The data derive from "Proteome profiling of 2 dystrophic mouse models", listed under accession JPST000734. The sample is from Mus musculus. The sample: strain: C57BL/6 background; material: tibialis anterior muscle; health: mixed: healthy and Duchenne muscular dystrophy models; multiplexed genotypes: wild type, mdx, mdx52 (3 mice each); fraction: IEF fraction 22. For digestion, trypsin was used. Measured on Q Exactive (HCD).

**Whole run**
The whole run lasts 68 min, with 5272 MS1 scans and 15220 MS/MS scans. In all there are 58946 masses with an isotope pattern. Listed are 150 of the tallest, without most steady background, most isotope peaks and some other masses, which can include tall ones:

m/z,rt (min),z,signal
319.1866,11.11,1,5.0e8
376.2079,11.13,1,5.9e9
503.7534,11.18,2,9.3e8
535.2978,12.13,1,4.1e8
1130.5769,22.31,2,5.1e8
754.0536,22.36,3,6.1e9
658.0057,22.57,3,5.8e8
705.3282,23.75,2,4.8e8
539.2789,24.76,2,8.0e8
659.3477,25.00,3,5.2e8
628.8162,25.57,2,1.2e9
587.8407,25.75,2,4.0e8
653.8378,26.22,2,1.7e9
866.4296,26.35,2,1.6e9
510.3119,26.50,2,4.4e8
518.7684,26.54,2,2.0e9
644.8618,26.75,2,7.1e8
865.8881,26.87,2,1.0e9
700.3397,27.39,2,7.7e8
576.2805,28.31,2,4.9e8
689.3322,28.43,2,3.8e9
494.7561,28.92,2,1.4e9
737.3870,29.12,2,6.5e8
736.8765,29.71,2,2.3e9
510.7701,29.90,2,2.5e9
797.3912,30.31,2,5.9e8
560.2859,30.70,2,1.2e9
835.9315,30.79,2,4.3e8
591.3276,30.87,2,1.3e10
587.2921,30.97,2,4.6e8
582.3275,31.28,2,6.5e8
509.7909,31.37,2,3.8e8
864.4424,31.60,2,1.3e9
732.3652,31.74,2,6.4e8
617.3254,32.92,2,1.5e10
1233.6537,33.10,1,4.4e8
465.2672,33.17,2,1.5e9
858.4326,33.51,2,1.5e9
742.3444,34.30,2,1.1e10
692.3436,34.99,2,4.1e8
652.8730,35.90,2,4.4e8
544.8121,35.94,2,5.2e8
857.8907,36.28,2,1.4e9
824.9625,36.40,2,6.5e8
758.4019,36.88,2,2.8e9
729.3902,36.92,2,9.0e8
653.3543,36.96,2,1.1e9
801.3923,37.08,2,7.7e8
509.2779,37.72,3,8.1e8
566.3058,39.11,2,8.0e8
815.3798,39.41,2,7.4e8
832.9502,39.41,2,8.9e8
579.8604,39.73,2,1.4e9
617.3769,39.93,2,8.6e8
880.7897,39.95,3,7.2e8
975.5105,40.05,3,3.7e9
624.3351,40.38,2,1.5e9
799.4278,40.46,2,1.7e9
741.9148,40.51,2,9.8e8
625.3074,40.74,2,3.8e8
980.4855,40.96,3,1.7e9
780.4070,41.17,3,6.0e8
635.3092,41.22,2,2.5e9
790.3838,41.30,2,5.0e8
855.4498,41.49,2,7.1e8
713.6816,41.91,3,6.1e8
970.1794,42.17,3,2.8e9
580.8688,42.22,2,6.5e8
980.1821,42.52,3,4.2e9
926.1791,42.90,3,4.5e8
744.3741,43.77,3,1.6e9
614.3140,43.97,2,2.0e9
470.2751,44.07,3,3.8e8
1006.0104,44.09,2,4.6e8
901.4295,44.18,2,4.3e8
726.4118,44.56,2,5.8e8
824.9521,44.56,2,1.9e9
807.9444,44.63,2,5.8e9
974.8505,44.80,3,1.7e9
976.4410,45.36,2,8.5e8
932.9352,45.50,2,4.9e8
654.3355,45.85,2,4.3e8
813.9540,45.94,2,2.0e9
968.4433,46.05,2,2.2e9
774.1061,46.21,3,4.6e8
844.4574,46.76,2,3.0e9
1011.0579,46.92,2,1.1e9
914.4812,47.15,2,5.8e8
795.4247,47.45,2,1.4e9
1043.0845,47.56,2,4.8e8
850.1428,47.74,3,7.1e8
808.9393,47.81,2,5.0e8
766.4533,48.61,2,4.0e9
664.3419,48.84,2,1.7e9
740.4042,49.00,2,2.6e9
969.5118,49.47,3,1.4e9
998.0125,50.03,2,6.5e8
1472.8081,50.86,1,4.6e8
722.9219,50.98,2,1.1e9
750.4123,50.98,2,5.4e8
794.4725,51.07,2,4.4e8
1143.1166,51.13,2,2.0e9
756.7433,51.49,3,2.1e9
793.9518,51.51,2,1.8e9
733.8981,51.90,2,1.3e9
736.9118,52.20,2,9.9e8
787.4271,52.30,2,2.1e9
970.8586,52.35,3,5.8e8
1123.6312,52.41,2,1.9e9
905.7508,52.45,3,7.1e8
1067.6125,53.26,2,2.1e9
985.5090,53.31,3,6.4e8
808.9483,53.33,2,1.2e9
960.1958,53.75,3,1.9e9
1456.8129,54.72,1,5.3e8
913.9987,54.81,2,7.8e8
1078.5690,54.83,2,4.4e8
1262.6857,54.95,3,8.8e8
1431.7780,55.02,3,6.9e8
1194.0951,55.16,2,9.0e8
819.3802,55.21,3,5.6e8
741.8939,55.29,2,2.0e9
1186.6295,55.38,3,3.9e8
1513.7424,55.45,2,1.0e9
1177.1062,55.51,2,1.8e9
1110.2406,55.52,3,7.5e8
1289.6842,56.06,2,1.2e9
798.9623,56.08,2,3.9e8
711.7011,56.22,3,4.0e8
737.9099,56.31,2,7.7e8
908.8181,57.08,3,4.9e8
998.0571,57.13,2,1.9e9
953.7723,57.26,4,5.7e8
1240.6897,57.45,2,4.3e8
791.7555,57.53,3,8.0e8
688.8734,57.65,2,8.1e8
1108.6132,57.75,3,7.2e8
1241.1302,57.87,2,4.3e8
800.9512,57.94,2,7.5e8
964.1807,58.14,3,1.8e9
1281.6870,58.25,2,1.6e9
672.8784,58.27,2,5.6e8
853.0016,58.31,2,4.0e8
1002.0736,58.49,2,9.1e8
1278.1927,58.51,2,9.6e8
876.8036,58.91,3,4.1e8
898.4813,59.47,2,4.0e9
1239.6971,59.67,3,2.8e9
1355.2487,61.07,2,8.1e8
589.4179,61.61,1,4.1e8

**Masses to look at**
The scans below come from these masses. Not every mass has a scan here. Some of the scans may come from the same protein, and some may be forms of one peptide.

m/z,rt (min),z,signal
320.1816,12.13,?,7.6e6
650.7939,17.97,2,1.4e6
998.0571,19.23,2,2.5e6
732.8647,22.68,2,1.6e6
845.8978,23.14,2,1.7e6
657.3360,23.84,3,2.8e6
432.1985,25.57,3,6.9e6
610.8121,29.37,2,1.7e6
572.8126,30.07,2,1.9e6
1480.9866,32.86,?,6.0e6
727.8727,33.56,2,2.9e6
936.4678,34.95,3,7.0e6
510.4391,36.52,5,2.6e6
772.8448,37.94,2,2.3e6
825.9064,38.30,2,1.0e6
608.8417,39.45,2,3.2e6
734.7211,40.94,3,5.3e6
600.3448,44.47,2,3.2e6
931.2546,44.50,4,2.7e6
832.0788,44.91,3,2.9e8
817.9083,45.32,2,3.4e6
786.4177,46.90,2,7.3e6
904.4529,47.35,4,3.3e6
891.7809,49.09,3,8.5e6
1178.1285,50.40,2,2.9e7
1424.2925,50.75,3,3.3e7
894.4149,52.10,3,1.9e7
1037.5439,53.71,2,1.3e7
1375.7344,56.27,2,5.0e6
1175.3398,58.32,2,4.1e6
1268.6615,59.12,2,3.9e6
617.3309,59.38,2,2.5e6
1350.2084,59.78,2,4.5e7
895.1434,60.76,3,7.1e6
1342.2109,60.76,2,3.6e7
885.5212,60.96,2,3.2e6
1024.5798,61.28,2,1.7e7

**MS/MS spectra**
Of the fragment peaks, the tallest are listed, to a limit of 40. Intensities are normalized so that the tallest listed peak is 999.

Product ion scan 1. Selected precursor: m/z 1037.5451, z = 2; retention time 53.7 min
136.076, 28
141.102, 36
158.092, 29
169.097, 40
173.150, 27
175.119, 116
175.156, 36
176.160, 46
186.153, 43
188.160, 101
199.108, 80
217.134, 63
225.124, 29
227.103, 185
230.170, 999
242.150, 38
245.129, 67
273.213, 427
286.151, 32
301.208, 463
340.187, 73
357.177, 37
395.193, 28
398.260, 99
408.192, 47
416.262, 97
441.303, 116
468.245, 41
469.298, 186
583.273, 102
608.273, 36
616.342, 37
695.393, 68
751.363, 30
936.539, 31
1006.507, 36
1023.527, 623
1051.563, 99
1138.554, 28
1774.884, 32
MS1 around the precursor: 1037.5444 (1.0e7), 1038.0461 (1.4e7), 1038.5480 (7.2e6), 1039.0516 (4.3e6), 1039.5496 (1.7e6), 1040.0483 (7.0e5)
What it could be: {"(+229.16)-APAPELQDPFYAELQR": "99%"}
Fragment matches: 136.076 is imm(Y); 141.102 is internal-PA-28; 158.092 is y1-17; 169.097 is internal-PA; 175.119 is y1; 199.108 is internal-PE-28; 217.134 is internal-PF-28; 227.103 is internal-PE; 230.170 is cleaved tag; 242.150 is internal-LQ; 245.129 is internal-PF; 273.213 is a1; 286.151 is y2-17; 301.208 is b1; 340.187 is internal-PEL; 357.177 is internal-LQD; 395.193 is internal-PAPE; 398.260 is b2; 408.192 is internal-PFY; 416.262 is y3; 441.303 is a3; 468.245 is internal-PELQ; 469.298 is b3; 583.273 is internal-PELQD; 608.273 is internal-PFYAE; 616.342 is y5; 695.393 is b5; 936.539 is b7; 1006.507 is y8-17; 1023.527 is y8; 1051.563 is b8; 1138.554 is y9

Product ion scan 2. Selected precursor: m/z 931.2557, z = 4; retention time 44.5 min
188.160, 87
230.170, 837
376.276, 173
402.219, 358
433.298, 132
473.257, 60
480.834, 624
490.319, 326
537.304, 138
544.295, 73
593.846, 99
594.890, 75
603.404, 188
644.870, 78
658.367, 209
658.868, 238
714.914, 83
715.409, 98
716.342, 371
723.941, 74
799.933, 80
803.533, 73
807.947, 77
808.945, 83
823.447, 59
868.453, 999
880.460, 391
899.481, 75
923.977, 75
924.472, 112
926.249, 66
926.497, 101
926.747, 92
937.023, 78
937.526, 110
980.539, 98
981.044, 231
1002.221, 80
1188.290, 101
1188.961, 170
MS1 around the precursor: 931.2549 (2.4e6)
What it could be: {"(+229.16)-GDAAGDK(+229.16)LELSEDSPNSEQELDK(+229.16)IGGK(+229.16) picked at isotope +3": "98%"}
Fragment matches: 230.170 is cleaved tag; 376.276 is y1; 402.219 is b2; 433.298 is y2; 473.257 is b3; 480.834 is y5(2+); 490.319 is y3; 537.304 is b7(2+); 544.295 is b4; 593.846 is b8(2+); 594.890 is y7(2+); 603.404 is y4; 658.367 is b9(2+); 658.868 is b9(2+) iso1; 714.914 is b10(2+); 716.342 is b6; 880.460 is b13(2+); 923.977 is b14(2+); 924.472 is b14(2+) iso1; 926.249 is precursor-17(4+); 926.497 is precursor-17(4+) iso1; 926.747 is precursor-17(4+) iso2; 937.023 is y13(2+); 937.526 is y13(2+) iso1; 980.539 is y14(2+); 981.044 is y14(2+) iso1

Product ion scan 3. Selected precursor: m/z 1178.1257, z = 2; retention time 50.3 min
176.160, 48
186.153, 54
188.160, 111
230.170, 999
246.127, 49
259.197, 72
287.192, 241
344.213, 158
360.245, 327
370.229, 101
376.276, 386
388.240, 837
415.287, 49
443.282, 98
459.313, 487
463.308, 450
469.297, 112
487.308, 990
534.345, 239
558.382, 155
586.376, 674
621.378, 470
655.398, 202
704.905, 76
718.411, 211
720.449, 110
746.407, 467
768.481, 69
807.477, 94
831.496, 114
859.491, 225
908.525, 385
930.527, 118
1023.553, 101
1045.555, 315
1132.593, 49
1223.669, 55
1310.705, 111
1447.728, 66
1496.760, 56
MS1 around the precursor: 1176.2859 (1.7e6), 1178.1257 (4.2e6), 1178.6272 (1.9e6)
What it could be: {"(+229.16)-GTVVC(+57.02)LADSSLDTSVSASK(+229.16)": "99%"}
Fragment matches: 230.170 is cleaved tag; 259.197 is a1; 287.192 is b1; 360.245 is a2; 370.229 is b2-18; 376.276 is y1; 388.240 is b2; 459.313 is a3; 463.308 is y2; 469.297 is b3-18; 487.308 is b3; 534.345 is y3; 558.382 is a4; 586.376 is b4; 621.378 is y4; 718.411 is a5; 720.449 is y5; 746.407 is b5; 807.477 is y6; 831.496 is a6; 859.491 is b6; 908.525 is y7; 930.527 is b7; 1023.553 is y8; 1045.555 is b8; 1132.593 is b9; 1223.669 is y10; 1310.705 is y11; 1447.728 is b12; 1496.760 is y13

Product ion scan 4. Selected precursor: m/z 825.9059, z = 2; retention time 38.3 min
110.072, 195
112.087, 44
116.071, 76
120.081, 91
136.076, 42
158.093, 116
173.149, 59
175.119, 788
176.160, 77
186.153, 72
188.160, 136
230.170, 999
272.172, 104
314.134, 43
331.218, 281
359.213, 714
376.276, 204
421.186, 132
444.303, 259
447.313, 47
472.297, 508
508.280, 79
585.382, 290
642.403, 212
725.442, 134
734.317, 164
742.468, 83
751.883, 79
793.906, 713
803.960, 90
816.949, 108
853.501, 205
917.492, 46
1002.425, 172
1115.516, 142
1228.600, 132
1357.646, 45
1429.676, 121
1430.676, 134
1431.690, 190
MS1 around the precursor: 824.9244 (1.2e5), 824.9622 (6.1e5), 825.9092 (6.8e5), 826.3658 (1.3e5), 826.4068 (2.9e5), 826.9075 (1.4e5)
What it could be: {"(+229.16)-EILGM(+15.99)QPSEMDR": "99%"}
Fragment matches: 112.087 is imm(R-17); 158.093 is y1-17; 175.119 is y1; 230.170 is cleaved tag; 314.134 is internal-PSE; 331.218 is a1; 359.213 is b1; 421.186 is y3; 444.303 is a2; 472.297 is b2; 585.382 is b3; 642.403 is b4; 725.442 is b5-64; 734.317 is y6; 793.906 is precursor-64(2+); 853.501 is b6-64; 917.492 is b6; 1002.425 is y9-64; 1115.516 is y10-64; 1228.600 is y11-64

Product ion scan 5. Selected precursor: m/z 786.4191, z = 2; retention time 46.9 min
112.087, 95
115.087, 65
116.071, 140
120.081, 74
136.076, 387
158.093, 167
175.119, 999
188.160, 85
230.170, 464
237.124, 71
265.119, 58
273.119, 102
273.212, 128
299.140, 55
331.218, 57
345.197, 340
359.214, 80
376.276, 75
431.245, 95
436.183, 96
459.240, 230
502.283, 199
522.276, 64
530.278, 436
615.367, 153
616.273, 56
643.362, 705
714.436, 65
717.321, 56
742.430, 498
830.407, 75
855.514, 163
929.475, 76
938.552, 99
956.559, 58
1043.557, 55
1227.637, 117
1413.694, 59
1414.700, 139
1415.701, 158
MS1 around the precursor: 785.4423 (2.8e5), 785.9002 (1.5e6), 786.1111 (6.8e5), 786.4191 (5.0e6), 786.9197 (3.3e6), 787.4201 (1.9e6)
What it could be: {"(+229.16)-DNALVITYYDR": "99%"}
Fragment matches: 112.087 is imm(R-17); 136.076 is imm(Y); 158.093 is y1-17; 175.119 is y1; 230.170 is cleaved tag; 237.124 is internal-TY-28; 265.119 is internal-TY; 273.119 is y2-17; 345.197 is b1; 431.245 is a2; 436.183 is y3-17; 459.240 is b2; 502.283 is a3; 530.278 is b3; 615.367 is a4; 616.273 is y4; 643.362 is b4; 714.436 is a5; 717.321 is y5; 742.430 is b5; 830.407 is y6; 855.514 is b6; 929.475 is y7; 938.552 is b7-18; 956.559 is b7; 1227.637 is y10

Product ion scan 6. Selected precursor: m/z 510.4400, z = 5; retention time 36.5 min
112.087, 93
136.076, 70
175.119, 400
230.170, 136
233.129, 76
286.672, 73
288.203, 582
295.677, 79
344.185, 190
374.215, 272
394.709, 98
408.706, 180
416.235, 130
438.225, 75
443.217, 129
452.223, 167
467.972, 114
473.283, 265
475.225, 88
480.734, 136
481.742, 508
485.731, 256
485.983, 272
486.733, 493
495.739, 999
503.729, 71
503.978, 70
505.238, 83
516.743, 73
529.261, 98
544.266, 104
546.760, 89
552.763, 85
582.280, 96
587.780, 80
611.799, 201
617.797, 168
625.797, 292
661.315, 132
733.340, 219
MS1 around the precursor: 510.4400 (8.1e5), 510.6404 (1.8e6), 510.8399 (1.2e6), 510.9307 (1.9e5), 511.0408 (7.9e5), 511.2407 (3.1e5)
What it could be: {"(+229.16)-ADRDESSPYAAM(+15.99)LAAQDVAQR and a potassium ion in place of a proton (+37.956 Da), position not fixed by the fragments": "90%"}
Fragment matches: 112.087 is imm(R-17); 136.076 is imm(Y); 175.119 is y1; 230.170 is cleaved tag; 286.672 is b3(2+); 344.185 is b4(2+); 374.215 is y3; 408.706 is b5(2+); 416.235 is b2; 443.217 is b6-18(2+); 452.223 is b6(2+); 473.283 is y4; 486.733 is b7-18(2+); 495.739 is b7(2+); 544.266 is b8(2+); 625.797 is b9(2+); 661.315 is b10(2+)

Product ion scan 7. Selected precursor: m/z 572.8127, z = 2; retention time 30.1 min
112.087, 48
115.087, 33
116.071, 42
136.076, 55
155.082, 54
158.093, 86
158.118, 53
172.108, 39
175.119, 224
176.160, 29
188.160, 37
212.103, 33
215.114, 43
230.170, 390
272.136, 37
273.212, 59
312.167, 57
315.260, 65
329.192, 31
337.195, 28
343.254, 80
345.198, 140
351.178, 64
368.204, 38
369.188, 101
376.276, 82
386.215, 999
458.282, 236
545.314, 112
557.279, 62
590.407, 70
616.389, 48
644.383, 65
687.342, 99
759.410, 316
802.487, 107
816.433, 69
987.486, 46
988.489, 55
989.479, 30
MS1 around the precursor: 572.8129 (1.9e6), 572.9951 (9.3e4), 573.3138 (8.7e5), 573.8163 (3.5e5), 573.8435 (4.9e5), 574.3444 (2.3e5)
What it could be: {"(+229.16)-LDSVDGPGR": "99%"}
Fragment matches: 112.087 is imm(R-17); 155.082 is internal-GP; 158.093 is y1-17; 175.119 is y1; 212.103 is internal-GPG; 215.114 is y2-17; 230.170 is cleaved tag; 312.167 is y3-17; 315.260 is a1; 329.192 is y3; 343.254 is b1; 368.204 is y4-18; 369.188 is y4-17; 386.215 is y4; 458.282 is b2; 545.314 is b3; 616.389 is a4; 644.383 is b4; 687.342 is y7; 759.410 is b5; 816.433 is b6

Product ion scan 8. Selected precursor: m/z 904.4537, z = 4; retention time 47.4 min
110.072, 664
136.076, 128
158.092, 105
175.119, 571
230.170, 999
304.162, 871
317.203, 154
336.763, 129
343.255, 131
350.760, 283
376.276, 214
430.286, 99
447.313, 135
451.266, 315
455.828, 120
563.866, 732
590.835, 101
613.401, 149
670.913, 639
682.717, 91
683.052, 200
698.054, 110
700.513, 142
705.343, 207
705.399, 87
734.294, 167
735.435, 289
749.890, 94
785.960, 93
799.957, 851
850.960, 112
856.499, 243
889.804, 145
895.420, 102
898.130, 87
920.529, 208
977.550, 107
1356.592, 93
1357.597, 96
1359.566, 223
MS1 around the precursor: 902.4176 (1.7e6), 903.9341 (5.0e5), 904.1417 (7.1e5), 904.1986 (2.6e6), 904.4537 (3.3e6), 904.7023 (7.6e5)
What it could be: {"(+229.16)-LK(+229.16)PLTDVDEEIQNHVM(+15.99)EENGIGEEDER picked at isotope +2": "95%"}
Fragment matches: 110.072 is imm(H); 158.092 is y1-17; 175.119 is y1; 230.170 is cleaved tag; 304.162 is y2; 343.255 is b1; 350.760 is b2(2+); 447.313 is b4-17(2+); 455.828 is b4(2+); 563.866 is b6(2+); 613.401 is b7(2+); 670.913 is b8(2+); 700.513 is b2; 734.294 is y6; 735.435 is b9(2+); 799.957 is b10(2+); 856.499 is b11(2+); 920.529 is b12(2+); 977.550 is b13(2+); 1359.566 is y12-64

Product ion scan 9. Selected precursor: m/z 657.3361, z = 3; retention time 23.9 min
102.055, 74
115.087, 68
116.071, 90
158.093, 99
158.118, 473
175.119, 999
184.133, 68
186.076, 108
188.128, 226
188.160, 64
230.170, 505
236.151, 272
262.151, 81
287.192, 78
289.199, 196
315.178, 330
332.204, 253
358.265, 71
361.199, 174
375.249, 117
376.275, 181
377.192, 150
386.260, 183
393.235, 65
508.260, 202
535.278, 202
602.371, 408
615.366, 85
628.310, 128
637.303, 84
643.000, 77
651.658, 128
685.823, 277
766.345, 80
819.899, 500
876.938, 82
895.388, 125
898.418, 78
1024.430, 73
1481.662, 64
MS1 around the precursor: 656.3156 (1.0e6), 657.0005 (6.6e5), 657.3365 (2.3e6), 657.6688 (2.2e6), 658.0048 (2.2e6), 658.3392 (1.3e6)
What it could be: {"(+229.16)-YDEEEEAAK(+229.16)DRR picked at isotope +1": "90%"}
Fragment matches: 102.055 is imm(E); 158.093 is y1-17; 175.119 is y1; 230.170 is cleaved tag; 393.235 is b1; 508.260 is b2; 615.366 is internal-AAK(+229.16)D; 637.303 is b3; 766.345 is b4; 819.899 is b10(2+); 895.388 is b5; 1024.430 is b6

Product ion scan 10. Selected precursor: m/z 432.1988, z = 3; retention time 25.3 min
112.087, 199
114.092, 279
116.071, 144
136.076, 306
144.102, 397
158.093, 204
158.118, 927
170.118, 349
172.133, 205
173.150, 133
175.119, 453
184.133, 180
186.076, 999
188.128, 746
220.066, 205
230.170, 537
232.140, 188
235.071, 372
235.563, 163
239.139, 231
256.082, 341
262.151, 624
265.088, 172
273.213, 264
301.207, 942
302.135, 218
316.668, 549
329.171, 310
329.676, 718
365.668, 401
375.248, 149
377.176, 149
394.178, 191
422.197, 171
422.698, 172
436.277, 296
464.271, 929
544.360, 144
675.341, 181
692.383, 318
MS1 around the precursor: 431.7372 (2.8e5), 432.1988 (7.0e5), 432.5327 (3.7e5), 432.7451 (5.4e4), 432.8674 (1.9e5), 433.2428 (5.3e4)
What it could be: unassigned

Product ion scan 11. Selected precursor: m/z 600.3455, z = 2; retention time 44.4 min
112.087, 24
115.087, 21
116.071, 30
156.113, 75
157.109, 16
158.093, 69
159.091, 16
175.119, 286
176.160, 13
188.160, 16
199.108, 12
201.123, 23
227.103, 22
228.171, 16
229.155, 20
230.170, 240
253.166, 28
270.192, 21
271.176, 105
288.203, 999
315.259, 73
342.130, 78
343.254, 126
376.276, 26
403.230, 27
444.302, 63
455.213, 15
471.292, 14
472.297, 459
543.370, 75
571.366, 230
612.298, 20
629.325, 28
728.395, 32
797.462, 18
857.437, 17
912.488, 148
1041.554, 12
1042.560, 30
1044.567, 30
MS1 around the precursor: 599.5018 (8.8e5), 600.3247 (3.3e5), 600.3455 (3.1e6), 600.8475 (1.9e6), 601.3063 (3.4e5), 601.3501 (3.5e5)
What it could be: {"(+229.16)-LEVPEDLR": "85%", "(+229.16)-LEVPEDIR": "10%"}
Fragment matches, assuming the first: 112.087 is imm(R-17); 157.109 is y1-18; 158.093 is y1-17; 175.119 is y1; 199.108 is internal-PE-28; 227.103 is internal-PE; 230.170 is cleaved tag; 270.192 is y2-18; 271.176 is y2-17; 288.203 is y2; 315.259 is a1; 342.130 is internal-PED; 343.254 is b1; 403.230 is y3; 444.302 is a2; 455.213 is internal-EVPE; 472.297 is b2; 543.370 is a3; 571.366 is b3; 612.298 is y5-17; 629.325 is y5; 728.395 is y6; 797.462 is b5; 857.437 is y7; 912.488 is b6

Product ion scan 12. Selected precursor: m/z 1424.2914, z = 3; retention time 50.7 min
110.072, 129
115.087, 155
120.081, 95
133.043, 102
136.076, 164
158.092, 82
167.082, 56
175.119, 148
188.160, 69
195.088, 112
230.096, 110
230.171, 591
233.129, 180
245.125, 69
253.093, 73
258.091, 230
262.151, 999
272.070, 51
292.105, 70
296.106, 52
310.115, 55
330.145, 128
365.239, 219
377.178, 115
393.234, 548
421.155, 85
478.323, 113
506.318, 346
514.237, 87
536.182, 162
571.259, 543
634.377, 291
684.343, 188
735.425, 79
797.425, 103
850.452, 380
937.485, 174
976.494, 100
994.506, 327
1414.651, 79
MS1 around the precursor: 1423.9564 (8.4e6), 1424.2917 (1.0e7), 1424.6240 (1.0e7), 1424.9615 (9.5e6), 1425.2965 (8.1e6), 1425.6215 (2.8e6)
What it could be: {"(+229.16)-YIQTDSGPYC(+57.02)VPC(+57.02)YDNTFANTC(+57.02)AEC(+57.02)QQLIGHDSR picked at isotope +1": "75%", "(+229.16)-YIQTDSGPYC(+57.02)VPC(+57.02)YDN(+0.98)TFANTC(+57.02)AEC(+57.02)QQLIGHDSR": "5%", "(+229.16)-YIQTDSGPYC(+57.02)VPC(+57.02)YDNTFAN(+0.98)TC(+57.02)AEC(+57.02)QQLIGHDSR": "5%"}
Fragment matches, assuming the first: 110.072 is imm(H); 120.081 is imm(F); 133.043 is imm(C(cam)); 136.076 is imm(Y); 158.092 is y1-17; 175.119 is y1; 195.088 is internal-GH; 230.096 is internal-PC(+57.02)-28; 230.171 is cleaved tag; 245.125 is y2-17; 253.093 is internal-HD; 258.091 is internal-PC(+57.02); 262.151 is y2; 310.115 is internal-GHD; 365.239 is a1; 377.178 is y3; 393.234 is b1; 421.155 is internal-PYC(+57.02); 478.323 is a2; 506.318 is b2; 514.237 is y4; 536.182 is internal-PC(+57.02)YD; 571.259 is y5; 634.377 is b3; 684.343 is y6; 735.425 is b4; 797.425 is y7; 850.452 is b5; 937.485 is b6; 976.494 is b7-18; 994.506 is b7; 1414.651 is b10

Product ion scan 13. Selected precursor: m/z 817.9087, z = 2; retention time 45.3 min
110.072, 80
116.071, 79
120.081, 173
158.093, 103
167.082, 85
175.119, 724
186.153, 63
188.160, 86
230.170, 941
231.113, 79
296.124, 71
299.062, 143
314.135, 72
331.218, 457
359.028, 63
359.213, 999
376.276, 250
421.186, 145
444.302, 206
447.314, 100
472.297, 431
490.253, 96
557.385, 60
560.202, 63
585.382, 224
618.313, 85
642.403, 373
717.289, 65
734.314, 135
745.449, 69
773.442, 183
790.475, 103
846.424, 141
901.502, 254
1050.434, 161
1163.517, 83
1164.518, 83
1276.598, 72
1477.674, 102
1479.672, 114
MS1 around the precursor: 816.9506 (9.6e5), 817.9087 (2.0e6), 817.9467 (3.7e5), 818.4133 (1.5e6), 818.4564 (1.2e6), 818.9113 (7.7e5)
Against scan 4, this peptide measures about 15.99 Da lighter. Shared peaks include that scan's b1, b2, b3, b4, y1, y3 and y6. Shifted by that mass: that scan's b6 to 901.502.
What it could be: {"(+229.16)-EILGMQPSEMDR": "99%"}
Fragment matches: 158.093 is y1-17; 175.119 is y1; 230.170 is cleaved tag; 296.124 is internal-PSE-18; 314.135 is internal-PSE; 331.218 is a1; 359.213 is b1; 421.186 is y3; 444.302 is a2; 472.297 is b2; 557.385 is a3; 560.202 is internal-PSEMD; 585.382 is b3; 642.403 is b4; 717.289 is y6-17; 734.314 is y6; 745.449 is a5; 773.442 is b5; 901.502 is b6; 1050.434 is y9; 1163.517 is y10; 1164.518 is y10 iso1; 1276.598 is y11

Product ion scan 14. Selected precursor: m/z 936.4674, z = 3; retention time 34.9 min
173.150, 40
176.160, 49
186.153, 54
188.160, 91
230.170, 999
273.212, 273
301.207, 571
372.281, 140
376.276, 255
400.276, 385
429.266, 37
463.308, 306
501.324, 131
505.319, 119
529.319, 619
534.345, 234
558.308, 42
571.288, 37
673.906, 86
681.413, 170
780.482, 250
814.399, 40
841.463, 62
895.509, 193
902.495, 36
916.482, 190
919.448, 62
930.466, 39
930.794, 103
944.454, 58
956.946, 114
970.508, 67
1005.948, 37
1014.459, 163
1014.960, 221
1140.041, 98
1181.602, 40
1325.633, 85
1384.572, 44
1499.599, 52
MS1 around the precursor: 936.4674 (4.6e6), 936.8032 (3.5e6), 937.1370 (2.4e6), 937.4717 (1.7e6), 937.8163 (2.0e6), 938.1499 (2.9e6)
What it could be: {"(+229.16)-AVEPSQENGAREENGDDVFASK(+229.16)": "99%"}
Fragment matches: 230.170 is cleaved tag; 273.212 is a1; 301.207 is b1; 372.281 is a2; 376.276 is y1; 400.276 is b2; 463.308 is y2; 501.324 is a3; 529.319 is b3; 534.345 is y3; 681.413 is y4; 780.482 is y5; 841.463 is b6; 895.509 is y6; 919.448 is y15(2+); 930.466 is precursor-18(3+); 930.794 is precursor-17(3+); 956.946 is b16(2+); 970.508 is b7; 1005.948 is b17-17(2+); 1014.459 is b17(2+); 1014.960 is b17(2+) iso1; 1140.041 is y19(2+); 1181.602 is y9

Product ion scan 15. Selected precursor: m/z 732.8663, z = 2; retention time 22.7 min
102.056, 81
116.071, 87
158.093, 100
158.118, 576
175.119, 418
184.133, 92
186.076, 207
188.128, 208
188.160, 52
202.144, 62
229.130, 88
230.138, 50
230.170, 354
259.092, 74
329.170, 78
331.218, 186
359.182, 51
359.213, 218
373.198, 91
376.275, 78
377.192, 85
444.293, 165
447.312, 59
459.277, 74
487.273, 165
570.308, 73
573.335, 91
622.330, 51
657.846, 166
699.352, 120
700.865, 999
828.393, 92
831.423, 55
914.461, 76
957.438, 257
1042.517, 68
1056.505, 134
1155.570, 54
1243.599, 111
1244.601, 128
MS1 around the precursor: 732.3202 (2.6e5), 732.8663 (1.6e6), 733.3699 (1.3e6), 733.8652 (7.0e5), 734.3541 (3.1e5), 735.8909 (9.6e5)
What it could be: {"(+229.16)-EQM(+15.99)EEEVVAR": "99%"}
Fragment matches: 102.056 is imm(E); 158.093 is y1-17; 175.119 is y1; 229.130 is y2-17; 230.170 is cleaved tag; 331.218 is a1; 359.213 is b1; 444.293 is y4; 459.277 is a2; 487.273 is b2; 570.308 is b3-64; 573.335 is y5; 699.352 is b4-64; 700.865 is precursor-64(2+); 828.393 is b5-64; 831.423 is y7; 914.461 is y8-64; 957.438 is b6-64; 1042.517 is y9-64; 1056.505 is b7-64; 1155.570 is b8-64

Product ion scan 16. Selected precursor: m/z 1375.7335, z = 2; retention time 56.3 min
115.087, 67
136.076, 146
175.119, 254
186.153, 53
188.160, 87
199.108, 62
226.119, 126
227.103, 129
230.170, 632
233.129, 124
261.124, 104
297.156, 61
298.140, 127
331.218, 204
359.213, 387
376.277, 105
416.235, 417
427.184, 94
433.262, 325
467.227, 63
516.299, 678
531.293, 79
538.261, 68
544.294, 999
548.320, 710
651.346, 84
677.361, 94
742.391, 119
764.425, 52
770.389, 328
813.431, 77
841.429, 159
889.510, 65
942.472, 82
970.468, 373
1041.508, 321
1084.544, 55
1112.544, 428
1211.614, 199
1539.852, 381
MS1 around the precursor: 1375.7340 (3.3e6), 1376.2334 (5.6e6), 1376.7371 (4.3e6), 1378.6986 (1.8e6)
What it could be: {"(+229.16)-EGQPEAEAAVPSGPQALLVEPYLR": "99%"}
Fragment matches: 136.076 is imm(Y); 175.119 is y1; 199.108 is internal-PE-28; 226.119 is internal-QP; 227.103 is internal-PE; 230.170 is cleaved tag; 233.129 is internal-PY-28; 261.124 is internal-PY; 297.156 is internal-PQA; 298.140 is internal-PEA; 331.218 is a1; 359.213 is b1; 416.235 is b2; 427.184 is internal-PEAE; 467.227 is internal-PSGPQ; 516.299 is a3; 531.293 is y4-17; 538.261 is internal-PSGPQA; 544.294 is b3; 548.320 is y4; 677.361 is y5; 742.391 is a5; 770.389 is b5; 813.431 is a6; 841.429 is b6; 889.510 is y7; 942.472 is a7; 970.468 is b7; 1041.508 is b8; 1084.544 is a9; 1112.544 is b9; 1211.614 is b10; 1539.852 is y14

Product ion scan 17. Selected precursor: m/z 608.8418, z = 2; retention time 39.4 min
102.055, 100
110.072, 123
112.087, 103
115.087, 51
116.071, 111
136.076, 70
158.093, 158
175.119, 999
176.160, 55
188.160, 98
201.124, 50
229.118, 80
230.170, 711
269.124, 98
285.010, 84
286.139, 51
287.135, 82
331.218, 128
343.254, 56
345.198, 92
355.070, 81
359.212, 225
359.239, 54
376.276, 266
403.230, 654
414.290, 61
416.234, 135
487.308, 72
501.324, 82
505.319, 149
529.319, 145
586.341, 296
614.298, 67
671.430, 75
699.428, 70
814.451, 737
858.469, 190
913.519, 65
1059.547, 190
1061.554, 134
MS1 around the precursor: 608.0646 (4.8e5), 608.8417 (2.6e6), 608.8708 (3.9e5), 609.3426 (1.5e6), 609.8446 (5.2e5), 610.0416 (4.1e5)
What it could be: {"(+229.16)-EGLGLDVER": "99%"}
Fragment matches: 102.055 is imm(E); 112.087 is imm(R-17); 158.093 is y1-17; 175.119 is y1; 201.124 is internal-LD-28; 229.118 is internal-LD; 230.170 is cleaved tag; 286.139 is internal-GLD; 287.135 is y2-17; 331.218 is a1; 359.212 is b1; 403.230 is y3; 416.234 is b2; 501.324 is a3; 529.319 is b3; 586.341 is b4; 671.430 is a5; 699.428 is b5; 814.451 is b6; 858.469 is y8; 913.519 is b7

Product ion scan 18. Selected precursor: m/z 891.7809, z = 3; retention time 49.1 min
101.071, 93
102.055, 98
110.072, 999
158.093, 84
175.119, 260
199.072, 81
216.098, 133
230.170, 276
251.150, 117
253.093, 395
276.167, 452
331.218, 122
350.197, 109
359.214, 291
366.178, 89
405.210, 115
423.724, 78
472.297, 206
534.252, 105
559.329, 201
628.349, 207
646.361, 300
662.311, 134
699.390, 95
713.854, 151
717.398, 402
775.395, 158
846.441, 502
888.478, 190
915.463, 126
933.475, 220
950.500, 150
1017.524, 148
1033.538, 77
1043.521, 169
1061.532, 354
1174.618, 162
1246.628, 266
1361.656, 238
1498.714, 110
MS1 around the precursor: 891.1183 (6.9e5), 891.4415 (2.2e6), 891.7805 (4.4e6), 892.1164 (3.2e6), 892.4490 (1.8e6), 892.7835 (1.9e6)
What it could be: {"(+229.16)-ELSSAESQLHDTQELLQEETR picked at isotope +1": "99%"}
Fragment matches: 101.071 is imm(Q); 102.055 is imm(E); 110.072 is imm(H); 158.093 is y1-17; 175.119 is y1; 216.098 is internal-SQ; 230.170 is cleaved tag; 251.150 is internal-LH; 253.093 is internal-HD; 276.167 is y2; 331.218 is a1; 359.214 is b1; 366.178 is internal-LHD; 405.210 is y3; 472.297 is b2; 534.252 is y4; 559.329 is b3; 628.349 is b4-18; 646.361 is b4; 662.311 is y5; 699.390 is b5-18; 713.854 is b11(2+); 717.398 is b5; 775.395 is y6; 846.441 is b6; 888.478 is y7; 915.463 is b7-18; 933.475 is b7; 1017.524 is y8; 1033.538 is a8; 1043.521 is b8-18; 1061.532 is b8; 1174.618 is b9; 1246.628 is y10; 1361.656 is y11; 1498.714 is y12

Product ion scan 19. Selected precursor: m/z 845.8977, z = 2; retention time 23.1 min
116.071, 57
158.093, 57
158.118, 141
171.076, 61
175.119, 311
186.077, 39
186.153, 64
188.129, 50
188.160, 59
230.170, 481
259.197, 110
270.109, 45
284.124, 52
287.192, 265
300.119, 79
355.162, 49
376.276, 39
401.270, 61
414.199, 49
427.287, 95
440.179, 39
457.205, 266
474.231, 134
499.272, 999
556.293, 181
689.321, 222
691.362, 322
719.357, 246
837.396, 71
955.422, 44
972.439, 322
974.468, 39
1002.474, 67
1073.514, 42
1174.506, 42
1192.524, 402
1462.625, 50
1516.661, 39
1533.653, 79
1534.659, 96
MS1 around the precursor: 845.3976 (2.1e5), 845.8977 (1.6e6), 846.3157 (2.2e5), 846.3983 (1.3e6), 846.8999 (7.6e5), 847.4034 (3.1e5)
What it could be: {"(+229.16)-GPDGYPGEAGSP(+15.99)GER": "70%"}
Fragment matches: 158.093 is y1-17; 171.076 is internal-P(+15.99)G; 175.119 is y1; 230.170 is cleaved tag; 259.197 is a1; 270.109 is internal-PDG; 284.124 is internal-PGE; 287.192 is b1; 300.119 is internal-P(+15.99)GE; 355.162 is internal-PGEA; 457.205 is y4-17; 474.231 is y4; 499.272 is b3; 556.293 is b4; 689.321 is y7; 691.362 is a5; 719.357 is b5; 972.439 is y10; 1002.474 is b8; 1073.514 is b9; 1174.506 is y12-18; 1192.524 is y12

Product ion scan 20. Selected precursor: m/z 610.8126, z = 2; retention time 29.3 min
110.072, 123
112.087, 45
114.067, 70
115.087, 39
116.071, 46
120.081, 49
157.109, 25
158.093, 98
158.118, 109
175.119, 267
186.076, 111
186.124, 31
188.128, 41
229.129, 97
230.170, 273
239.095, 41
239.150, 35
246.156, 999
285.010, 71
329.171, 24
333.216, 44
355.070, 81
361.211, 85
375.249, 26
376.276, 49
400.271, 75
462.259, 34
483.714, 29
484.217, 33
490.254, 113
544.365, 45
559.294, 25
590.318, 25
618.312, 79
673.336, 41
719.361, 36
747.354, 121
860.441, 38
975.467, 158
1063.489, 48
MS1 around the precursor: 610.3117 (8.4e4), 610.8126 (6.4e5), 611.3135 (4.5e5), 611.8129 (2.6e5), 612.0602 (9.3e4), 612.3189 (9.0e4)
What it could be: {"(+229.16)-MEQELDAR": "99%"}
Fragment matches: 112.087 is imm(R-17); 157.109 is y1-18; 158.093 is y1-17; 175.119 is y1; 229.129 is y2-17; 230.170 is cleaved tag; 246.156 is y2; 333.216 is a1; 361.211 is b1; 462.259 is a2; 490.254 is b2; 590.318 is a3; 618.312 is b3; 719.361 is a4; 747.354 is b4; 860.441 is b5; 975.467 is b6

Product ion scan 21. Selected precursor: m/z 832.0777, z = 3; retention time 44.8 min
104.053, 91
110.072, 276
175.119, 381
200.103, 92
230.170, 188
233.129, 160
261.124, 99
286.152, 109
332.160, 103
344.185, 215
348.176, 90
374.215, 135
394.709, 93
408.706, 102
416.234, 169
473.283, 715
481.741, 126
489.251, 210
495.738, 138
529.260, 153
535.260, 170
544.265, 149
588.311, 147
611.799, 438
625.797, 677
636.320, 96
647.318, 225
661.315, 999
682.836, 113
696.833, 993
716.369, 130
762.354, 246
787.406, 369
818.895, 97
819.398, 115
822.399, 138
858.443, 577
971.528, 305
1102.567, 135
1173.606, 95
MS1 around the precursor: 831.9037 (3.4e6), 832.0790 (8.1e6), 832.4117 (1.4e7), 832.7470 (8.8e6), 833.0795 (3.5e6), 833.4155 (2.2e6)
Relative to scan 6, the neutral mass is about 53.95 Da lighter. The peaks in common include scan 6's b5(2+), b7(2+), b8(2+), b9(2+), b10(2+), y1, y3 and y4.
What it could be: {"(+229.16)-ADRDESSPYAAMLAAQDVAQR": "99%"}
Fragment matches: 104.053 is imm(M); 175.119 is y1; 200.103 is internal-AQ; 230.170 is cleaved tag; 233.129 is internal-PY-28; 261.124 is internal-PY; 286.152 is y2-17; 332.160 is internal-PYA; 344.185 is b4(2+); 374.215 is y3; 408.706 is b5(2+); 416.234 is b2; 473.283 is y4; 495.738 is b7(2+); 535.260 is b8-18(2+); 544.265 is b8(2+); 588.311 is y5; 625.797 is b9(2+); 647.318 is internal-PYAAML; 661.315 is b10(2+); 696.833 is b11(2+); 716.369 is y6; 762.354 is b12(2+); 787.406 is y7; 818.895 is b13(2+); 819.398 is b13(2+) iso1; 858.443 is y8; 971.528 is y9; 1102.567 is y10; 1173.606 is y11

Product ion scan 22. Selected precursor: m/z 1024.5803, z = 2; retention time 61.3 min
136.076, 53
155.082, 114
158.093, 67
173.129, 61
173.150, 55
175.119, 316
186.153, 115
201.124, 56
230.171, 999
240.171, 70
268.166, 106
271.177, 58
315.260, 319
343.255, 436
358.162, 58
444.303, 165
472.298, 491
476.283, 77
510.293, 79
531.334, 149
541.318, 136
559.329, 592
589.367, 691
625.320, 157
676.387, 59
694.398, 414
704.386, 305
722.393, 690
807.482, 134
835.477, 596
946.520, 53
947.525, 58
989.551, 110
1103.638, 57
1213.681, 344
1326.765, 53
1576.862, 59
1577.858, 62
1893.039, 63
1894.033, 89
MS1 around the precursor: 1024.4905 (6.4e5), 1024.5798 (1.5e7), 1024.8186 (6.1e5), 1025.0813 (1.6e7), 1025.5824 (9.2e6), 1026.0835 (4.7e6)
What it could be: {"(+229.16)-LESYLPGILEDITSIR": "99%"}
Fragment matches: 136.076 is imm(Y); 155.082 is internal-PG; 158.093 is y1-17; 173.129 is internal-SI-28; 175.119 is y1; 201.124 is internal-SI; 230.171 is cleaved tag; 268.166 is internal-LPG; 271.177 is y2-17; 315.260 is a1; 343.255 is b1; 358.162 is internal-LED; 444.303 is a2; 472.298 is b2; 476.283 is y4; 510.293 is internal-PGILE; 531.334 is a3; 541.318 is b3-18; 559.329 is b3; 589.367 is y5; 625.320 is internal-PGILED; 694.398 is a4; 722.393 is b4; 807.482 is a5; 835.477 is b5; 946.520 is y8; 947.525 is y8 iso1; 989.551 is b7; 1213.681 is y11; 1326.765 is y12; 1576.862 is y14; 1577.858 is y14 iso1

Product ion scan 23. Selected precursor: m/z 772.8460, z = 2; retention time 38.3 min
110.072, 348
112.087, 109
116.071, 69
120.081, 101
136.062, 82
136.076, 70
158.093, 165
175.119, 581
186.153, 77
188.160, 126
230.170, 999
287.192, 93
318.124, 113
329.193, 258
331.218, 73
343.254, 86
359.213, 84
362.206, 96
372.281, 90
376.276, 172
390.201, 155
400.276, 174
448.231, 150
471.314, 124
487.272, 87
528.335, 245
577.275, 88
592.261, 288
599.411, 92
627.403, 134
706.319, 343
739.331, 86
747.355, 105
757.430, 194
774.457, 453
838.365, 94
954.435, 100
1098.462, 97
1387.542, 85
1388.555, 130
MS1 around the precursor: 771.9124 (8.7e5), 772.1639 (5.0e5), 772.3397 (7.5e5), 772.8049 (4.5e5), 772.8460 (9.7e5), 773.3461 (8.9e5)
What it could be: {"(+229.16)-EQMEFEESMR": "50%"}
Fragment matches: 112.087 is imm(R-17); 120.081 is imm(F); 158.093 is y1-17; 175.119 is y1; 230.170 is cleaved tag; 331.218 is a1; 359.213 is b1; 487.272 is b2; 747.355 is b4

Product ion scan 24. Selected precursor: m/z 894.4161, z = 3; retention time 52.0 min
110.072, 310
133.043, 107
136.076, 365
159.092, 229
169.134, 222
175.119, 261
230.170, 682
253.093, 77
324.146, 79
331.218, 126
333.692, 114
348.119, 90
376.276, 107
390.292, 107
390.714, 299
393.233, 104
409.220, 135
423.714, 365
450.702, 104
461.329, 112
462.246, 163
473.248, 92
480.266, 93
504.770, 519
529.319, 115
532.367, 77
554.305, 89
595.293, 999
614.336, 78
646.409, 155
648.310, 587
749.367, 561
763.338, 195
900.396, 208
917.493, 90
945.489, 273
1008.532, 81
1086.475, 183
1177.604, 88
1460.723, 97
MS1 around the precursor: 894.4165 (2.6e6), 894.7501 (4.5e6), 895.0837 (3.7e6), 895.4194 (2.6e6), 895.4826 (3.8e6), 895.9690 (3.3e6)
What it could be: {"(+229.16)-YSDPGPVYDC(+57.02)LVWHDGETWR": "99%"}
Fragment matches: 110.072 is imm(H); 133.043 is imm(C(cam)); 136.076 is imm(Y); 159.092 is imm(W); 175.119 is y1; 230.170 is cleaved tag; 253.093 is internal-HD; 324.146 is internal-WH; 393.233 is b1; 450.702 is y7(2+); 462.246 is y3; 480.266 is b2; 595.293 is b3; 648.310 is y5; 749.367 is b5; 763.338 is y6; 900.396 is y7; 917.493 is a7; 945.489 is b7; 1086.475 is y8

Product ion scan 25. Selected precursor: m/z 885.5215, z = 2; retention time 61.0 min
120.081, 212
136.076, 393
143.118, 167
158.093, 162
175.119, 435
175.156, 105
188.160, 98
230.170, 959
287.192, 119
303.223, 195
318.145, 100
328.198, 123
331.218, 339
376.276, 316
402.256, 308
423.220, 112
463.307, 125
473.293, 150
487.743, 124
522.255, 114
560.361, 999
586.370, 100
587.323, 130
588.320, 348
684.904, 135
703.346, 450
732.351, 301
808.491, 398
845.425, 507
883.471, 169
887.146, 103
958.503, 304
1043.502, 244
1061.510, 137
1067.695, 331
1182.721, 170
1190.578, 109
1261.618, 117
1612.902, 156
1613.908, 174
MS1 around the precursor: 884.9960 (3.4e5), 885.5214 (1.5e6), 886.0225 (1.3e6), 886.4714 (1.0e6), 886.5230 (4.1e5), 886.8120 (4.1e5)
What it could be: {"(+229.16)-TAADDAALLLAGLGLR": "99%"}
Fragment matches: 158.093 is y1-17; 175.119 is y1; 230.170 is cleaved tag; 303.223 is a1; 328.198 is y3-17; 331.218 is b1; 402.256 is b2; 473.293 is b3; 586.370 is y6; 588.320 is b4; 703.346 is b5; 845.425 is b7; 958.503 is b8; 1067.695 is y11; 1182.721 is y12

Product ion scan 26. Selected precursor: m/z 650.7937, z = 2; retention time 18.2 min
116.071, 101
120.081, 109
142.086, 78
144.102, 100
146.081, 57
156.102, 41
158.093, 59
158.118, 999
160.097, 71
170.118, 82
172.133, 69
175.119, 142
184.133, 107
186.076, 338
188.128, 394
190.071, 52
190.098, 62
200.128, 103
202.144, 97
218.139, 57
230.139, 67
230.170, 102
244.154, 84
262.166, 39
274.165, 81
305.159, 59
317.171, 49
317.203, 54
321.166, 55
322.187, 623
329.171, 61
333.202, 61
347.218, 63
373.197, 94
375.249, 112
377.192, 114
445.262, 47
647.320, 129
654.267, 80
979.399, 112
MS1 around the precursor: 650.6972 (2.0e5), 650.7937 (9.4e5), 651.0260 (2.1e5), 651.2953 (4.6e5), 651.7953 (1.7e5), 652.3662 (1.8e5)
What it could be: {"(+229.16)-SQSDC(+57.02)GDFR": "99%"}
Fragment matches: 120.081 is imm(F); 158.093 is y1-17; 175.119 is y1; 230.170 is cleaved tag; 305.159 is y2-17; 317.203 is b1; 322.187 is y2; 445.262 is b2; 647.320 is b4; 654.267 is y5; 979.399 is b7

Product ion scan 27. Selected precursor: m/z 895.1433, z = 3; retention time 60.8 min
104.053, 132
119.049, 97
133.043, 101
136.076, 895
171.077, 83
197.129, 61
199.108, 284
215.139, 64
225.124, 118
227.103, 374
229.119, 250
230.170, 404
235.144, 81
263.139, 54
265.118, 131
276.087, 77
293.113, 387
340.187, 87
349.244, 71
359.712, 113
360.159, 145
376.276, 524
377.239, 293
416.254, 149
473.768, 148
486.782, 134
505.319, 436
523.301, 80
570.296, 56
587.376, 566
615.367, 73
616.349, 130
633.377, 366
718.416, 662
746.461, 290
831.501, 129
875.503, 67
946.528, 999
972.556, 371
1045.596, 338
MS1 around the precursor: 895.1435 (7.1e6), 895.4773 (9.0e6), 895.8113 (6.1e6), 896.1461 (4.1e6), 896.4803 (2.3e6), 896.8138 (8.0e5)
What it could be: {"(+229.16)-FPLMLDVYELC(+57.02)TPELQEK(+229.16)": "99%"}
Fragment matches: 104.053 is imm(M); 133.043 is imm(C(cam)); 136.076 is imm(Y); 199.108 is internal-TP; 227.103 is internal-PE; 229.119 is internal-LD; 230.170 is cleaved tag; 235.144 is internal-VY-28; 263.139 is internal-VY; 265.118 is internal-YE-28; 293.113 is internal-YE; 340.187 is internal-PEL; 349.244 is a1; 360.159 is internal-MLD; 376.276 is y1; 377.239 is b1; 486.782 is y6(2+); 505.319 is y2; 570.296 is internal-PLMLD; 587.376 is b3; 615.367 is y3-18; 616.349 is y3-17; 633.377 is y3; 718.416 is b4; 746.461 is y4; 831.501 is b5; 875.503 is y5; 946.528 is b6; 972.556 is y6; 1045.596 is b7

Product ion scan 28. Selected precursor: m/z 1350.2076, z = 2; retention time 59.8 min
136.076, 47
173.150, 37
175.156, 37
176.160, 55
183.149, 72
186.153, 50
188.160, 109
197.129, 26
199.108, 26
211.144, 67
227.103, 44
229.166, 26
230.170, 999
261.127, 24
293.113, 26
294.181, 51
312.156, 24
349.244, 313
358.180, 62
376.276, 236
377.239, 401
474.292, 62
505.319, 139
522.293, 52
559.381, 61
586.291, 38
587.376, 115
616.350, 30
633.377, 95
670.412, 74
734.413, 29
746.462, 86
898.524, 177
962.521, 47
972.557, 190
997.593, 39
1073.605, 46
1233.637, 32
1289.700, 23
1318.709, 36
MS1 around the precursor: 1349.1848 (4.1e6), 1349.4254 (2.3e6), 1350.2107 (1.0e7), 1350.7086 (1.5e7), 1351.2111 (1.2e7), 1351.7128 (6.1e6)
Compared with scan 27, this peptide measures about 15.99 Da heavier. The peaks in common include scan 27's b1, b3, y1, y2, y3, y4 and y6. Moved by the same mass: that scan's b4 to 734.413, b6 to 962.521.
What it could be: {"(+229.16)-FPLM(+15.99)LDVYELC(+57.02)TPELQEK(+229.16)": "99%"}
Fragment matches: 136.076 is imm(Y); 183.149 is internal-PL-28; 199.108 is internal-TP; 211.144 is internal-PL; 227.103 is internal-PE; 230.170 is cleaved tag; 261.127 is internal-LM(+15.99); 293.113 is internal-YE; 349.244 is a1; 358.180 is internal-PLM(+15.99); 376.276 is y1; 377.239 is b1; 474.292 is b2; 505.319 is y2; 559.381 is a3; 586.291 is internal-PLM(+15.99)LD; 587.376 is b3; 616.350 is y3-17; 633.377 is y3; 670.412 is b4-64; 734.413 is b4; 746.462 is y4; 898.524 is b6-64; 962.521 is b6; 972.557 is y6; 997.593 is b7-64; 1073.605 is y7; 1233.637 is y8; 1289.700 is b9-64

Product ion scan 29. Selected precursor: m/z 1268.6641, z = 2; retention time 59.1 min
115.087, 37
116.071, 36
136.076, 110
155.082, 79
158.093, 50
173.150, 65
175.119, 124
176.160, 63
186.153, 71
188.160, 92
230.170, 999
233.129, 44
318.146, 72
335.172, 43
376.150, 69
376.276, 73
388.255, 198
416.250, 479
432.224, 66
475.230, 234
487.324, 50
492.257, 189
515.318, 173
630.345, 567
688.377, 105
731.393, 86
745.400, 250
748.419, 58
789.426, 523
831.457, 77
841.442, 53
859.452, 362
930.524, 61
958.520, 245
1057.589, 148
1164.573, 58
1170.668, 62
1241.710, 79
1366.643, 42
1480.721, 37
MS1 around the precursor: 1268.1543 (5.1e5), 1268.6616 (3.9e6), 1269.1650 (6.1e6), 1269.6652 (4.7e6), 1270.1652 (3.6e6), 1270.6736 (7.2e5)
What it could be: {"(+229.16)-WVDTQVVLAMPYDTPVPGYR": "99%"}
Fragment matches: 136.076 is imm(Y); 155.082 is internal-PG; 158.093 is y1-17; 175.119 is y1; 230.170 is cleaved tag; 318.146 is internal-PGY; 376.150 is internal-PYD; 388.255 is a1; 416.250 is b1; 475.230 is y4-17; 487.324 is a2; 492.257 is y4; 515.318 is b2; 630.345 is b3; 688.377 is y6; 731.393 is b4; 789.426 is y7; 831.457 is a5; 841.442 is b5-18; 859.452 is b5; 930.524 is a6; 958.520 is b6; 1057.589 is b7; 1164.573 is y10; 1170.668 is b8; 1241.710 is b9; 1366.643 is y12

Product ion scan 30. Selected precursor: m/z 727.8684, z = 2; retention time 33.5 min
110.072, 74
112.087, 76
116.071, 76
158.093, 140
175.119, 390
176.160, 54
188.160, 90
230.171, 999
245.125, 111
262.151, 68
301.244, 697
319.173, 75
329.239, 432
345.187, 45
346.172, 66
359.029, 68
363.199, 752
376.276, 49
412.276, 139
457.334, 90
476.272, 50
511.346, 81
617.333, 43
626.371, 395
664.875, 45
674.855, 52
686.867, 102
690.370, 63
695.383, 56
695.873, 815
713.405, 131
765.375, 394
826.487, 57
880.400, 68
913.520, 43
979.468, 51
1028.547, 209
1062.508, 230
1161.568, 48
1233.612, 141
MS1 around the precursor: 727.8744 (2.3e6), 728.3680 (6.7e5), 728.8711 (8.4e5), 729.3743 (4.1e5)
What it could be: {"(+229.16)-VM(+15.99)VDSISDTSR": "90%"}
Fragment matches: 112.087 is imm(R-17); 158.093 is y1-17; 175.119 is y1; 230.171 is cleaved tag; 245.125 is y2-17; 262.151 is y2; 301.244 is a1; 329.239 is b1; 345.187 is y3-18; 346.172 is y3-17; 363.199 is y3; 412.276 is b2-64; 476.272 is b2; 511.346 is b3-64; 626.371 is b4-64; 690.370 is b4; 695.873 is precursor-64(2+); 713.405 is b5-64; 765.375 is y7; 826.487 is b6-64; 880.400 is y8; 913.520 is b7-64; 979.468 is y9; 1028.547 is b8-64; 1062.508 is y10-64

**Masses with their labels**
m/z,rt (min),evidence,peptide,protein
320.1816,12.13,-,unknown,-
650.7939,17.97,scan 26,(+229.16)-SQSDC(+57.02)GDFR,Rcsd1
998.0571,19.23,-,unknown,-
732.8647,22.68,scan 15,(+229.16)-EQM(+15.99)EEEVVAR,Myh14
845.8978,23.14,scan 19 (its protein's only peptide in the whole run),(+229.16)-GPDGYPGEAGSP(+15.99)GER (uncertain),"Col6a2, if the peptide is right (rests on one peptide)"
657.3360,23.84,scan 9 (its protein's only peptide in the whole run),(+229.16)-YDEEEEAAK(+229.16)DRR picked at isotope +1,Gys1 (rests on one peptide)
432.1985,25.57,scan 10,unknown,-
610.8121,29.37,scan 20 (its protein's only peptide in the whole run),(+229.16)-MEQELDAR,Golga1 (rests on one peptide)
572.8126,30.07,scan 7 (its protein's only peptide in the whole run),(+229.16)-LDSVDGPGR,Tns3 (rests on one peptide)
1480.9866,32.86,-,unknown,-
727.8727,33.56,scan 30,(+229.16)-VM(+15.99)VDSISDTSR,Skt
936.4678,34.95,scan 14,(+229.16)-AVEPSQENGAREENGDDVFASK(+229.16),Rcsd1
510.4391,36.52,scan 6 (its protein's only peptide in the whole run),(+229.16)-ADRDESSPYAAM(+15.99)LAAQDVAQR + a potassium ion in place of a proton (+37.956 Da) (site open),Rps14 (rests on one peptide)
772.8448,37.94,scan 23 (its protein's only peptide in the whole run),(+229.16)-EQMEFEESMR (uncertain),"Dock2, if the peptide is right (rests on one peptide)"
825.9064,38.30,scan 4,(+229.16)-EILGM(+15.99)QPSEMDR,Skt
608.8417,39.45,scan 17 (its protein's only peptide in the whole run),(+229.16)-EGLGLDVER,Nkrf (rests on one peptide)
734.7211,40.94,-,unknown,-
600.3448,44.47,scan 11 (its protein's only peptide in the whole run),(+229.16)-LEVPEDLR,Fmr1 (or a close relative) (rests on one peptide)
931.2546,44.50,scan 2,(+229.16)-GDAAGDK(+229.16)LELSEDSPNSEQELDK(+229.16)IGGK(+229.16) picked at isotope +3,Skt
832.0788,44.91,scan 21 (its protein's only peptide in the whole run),(+229.16)-ADRDESSPYAAMLAAQDVAQR,Rps14 (rests on one peptide)
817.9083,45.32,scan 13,(+229.16)-EILGMQPSEMDR,Skt
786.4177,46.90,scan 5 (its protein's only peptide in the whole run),(+229.16)-DNALVITYYDR,Zpr1 (rests on one peptide)
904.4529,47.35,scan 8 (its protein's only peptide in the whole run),(+229.16)-LK(+229.16)PLTDVDEEIQNHVM(+15.99)EENGIGEEDER picked at isotope +2,Psme4 (rests on one peptide)
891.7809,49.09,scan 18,(+229.16)-ELSSAESQLHDTQELLQEETR picked at isotope +1,Myh14
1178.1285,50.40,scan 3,(+229.16)-GTVVC(+57.02)LADSSLDTSVSASK(+229.16),Naca
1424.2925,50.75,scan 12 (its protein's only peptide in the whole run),(+229.16)-YIQTDSGPYC(+57.02)VPC(+57.02)YDNTFANTC(+57.02)AEC(+57.02)QQLIGHDSR picked at isotope +1 (uncertain),Fhl3 (rests on one peptide)
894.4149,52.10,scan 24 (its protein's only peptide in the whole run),(+229.16)-YSDPGPVYDC(+57.02)LVWHDGETWR,Tpp2 (rests on one peptide)
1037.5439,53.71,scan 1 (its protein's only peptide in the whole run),(+229.16)-APAPELQDPFYAELQR,Synpo2l (rests on one peptide)
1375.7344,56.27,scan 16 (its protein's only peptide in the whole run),(+229.16)-EGQPEAEAAVPSGPQALLVEPYLR,Neurl2 (rests on one peptide)
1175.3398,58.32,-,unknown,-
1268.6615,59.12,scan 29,(+229.16)-WVDTQVVLAMPYDTPVPGYR,Pygm
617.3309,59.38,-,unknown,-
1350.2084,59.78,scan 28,(+229.16)-FPLM(+15.99)LDVYELC(+57.02)TPELQEK(+229.16),Usp14
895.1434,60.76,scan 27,(+229.16)-FPLMLDVYELC(+57.02)TPELQEK(+229.16),Usp14
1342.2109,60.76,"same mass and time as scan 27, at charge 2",(+229.16)-FPLMLDVYELC(+57.02)TPELQEK(+229.16),Usp14
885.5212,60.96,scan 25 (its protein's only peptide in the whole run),(+229.16)-TAADDAALLLAGLGLR,Wtip (rests on one peptide)
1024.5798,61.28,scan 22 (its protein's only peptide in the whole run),(+229.16)-LESYLPGILEDITSIR,Col6a5 (rests on one peptide)

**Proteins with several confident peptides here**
- Scans 2, 4, 13 and 30: 3 peptides of Sickle tail protein (Skt, A2AQ25). These scans cover residues 77-88, 1022-1048 and 1223-1233 of its 1946 residues.
- Scans 14 and 26: 2 peptides of CapZ-interacting protein (Rcsd1, Q3UZA1). These scans cover residues 177-185 and 189-210 of its 412 residues.
- Scans 15 and 18: 2 peptides of Myosin-14 (Myh14, Q6URW6). These scans cover residues 1330-1350 and 1371-1380 of its 2000 residues.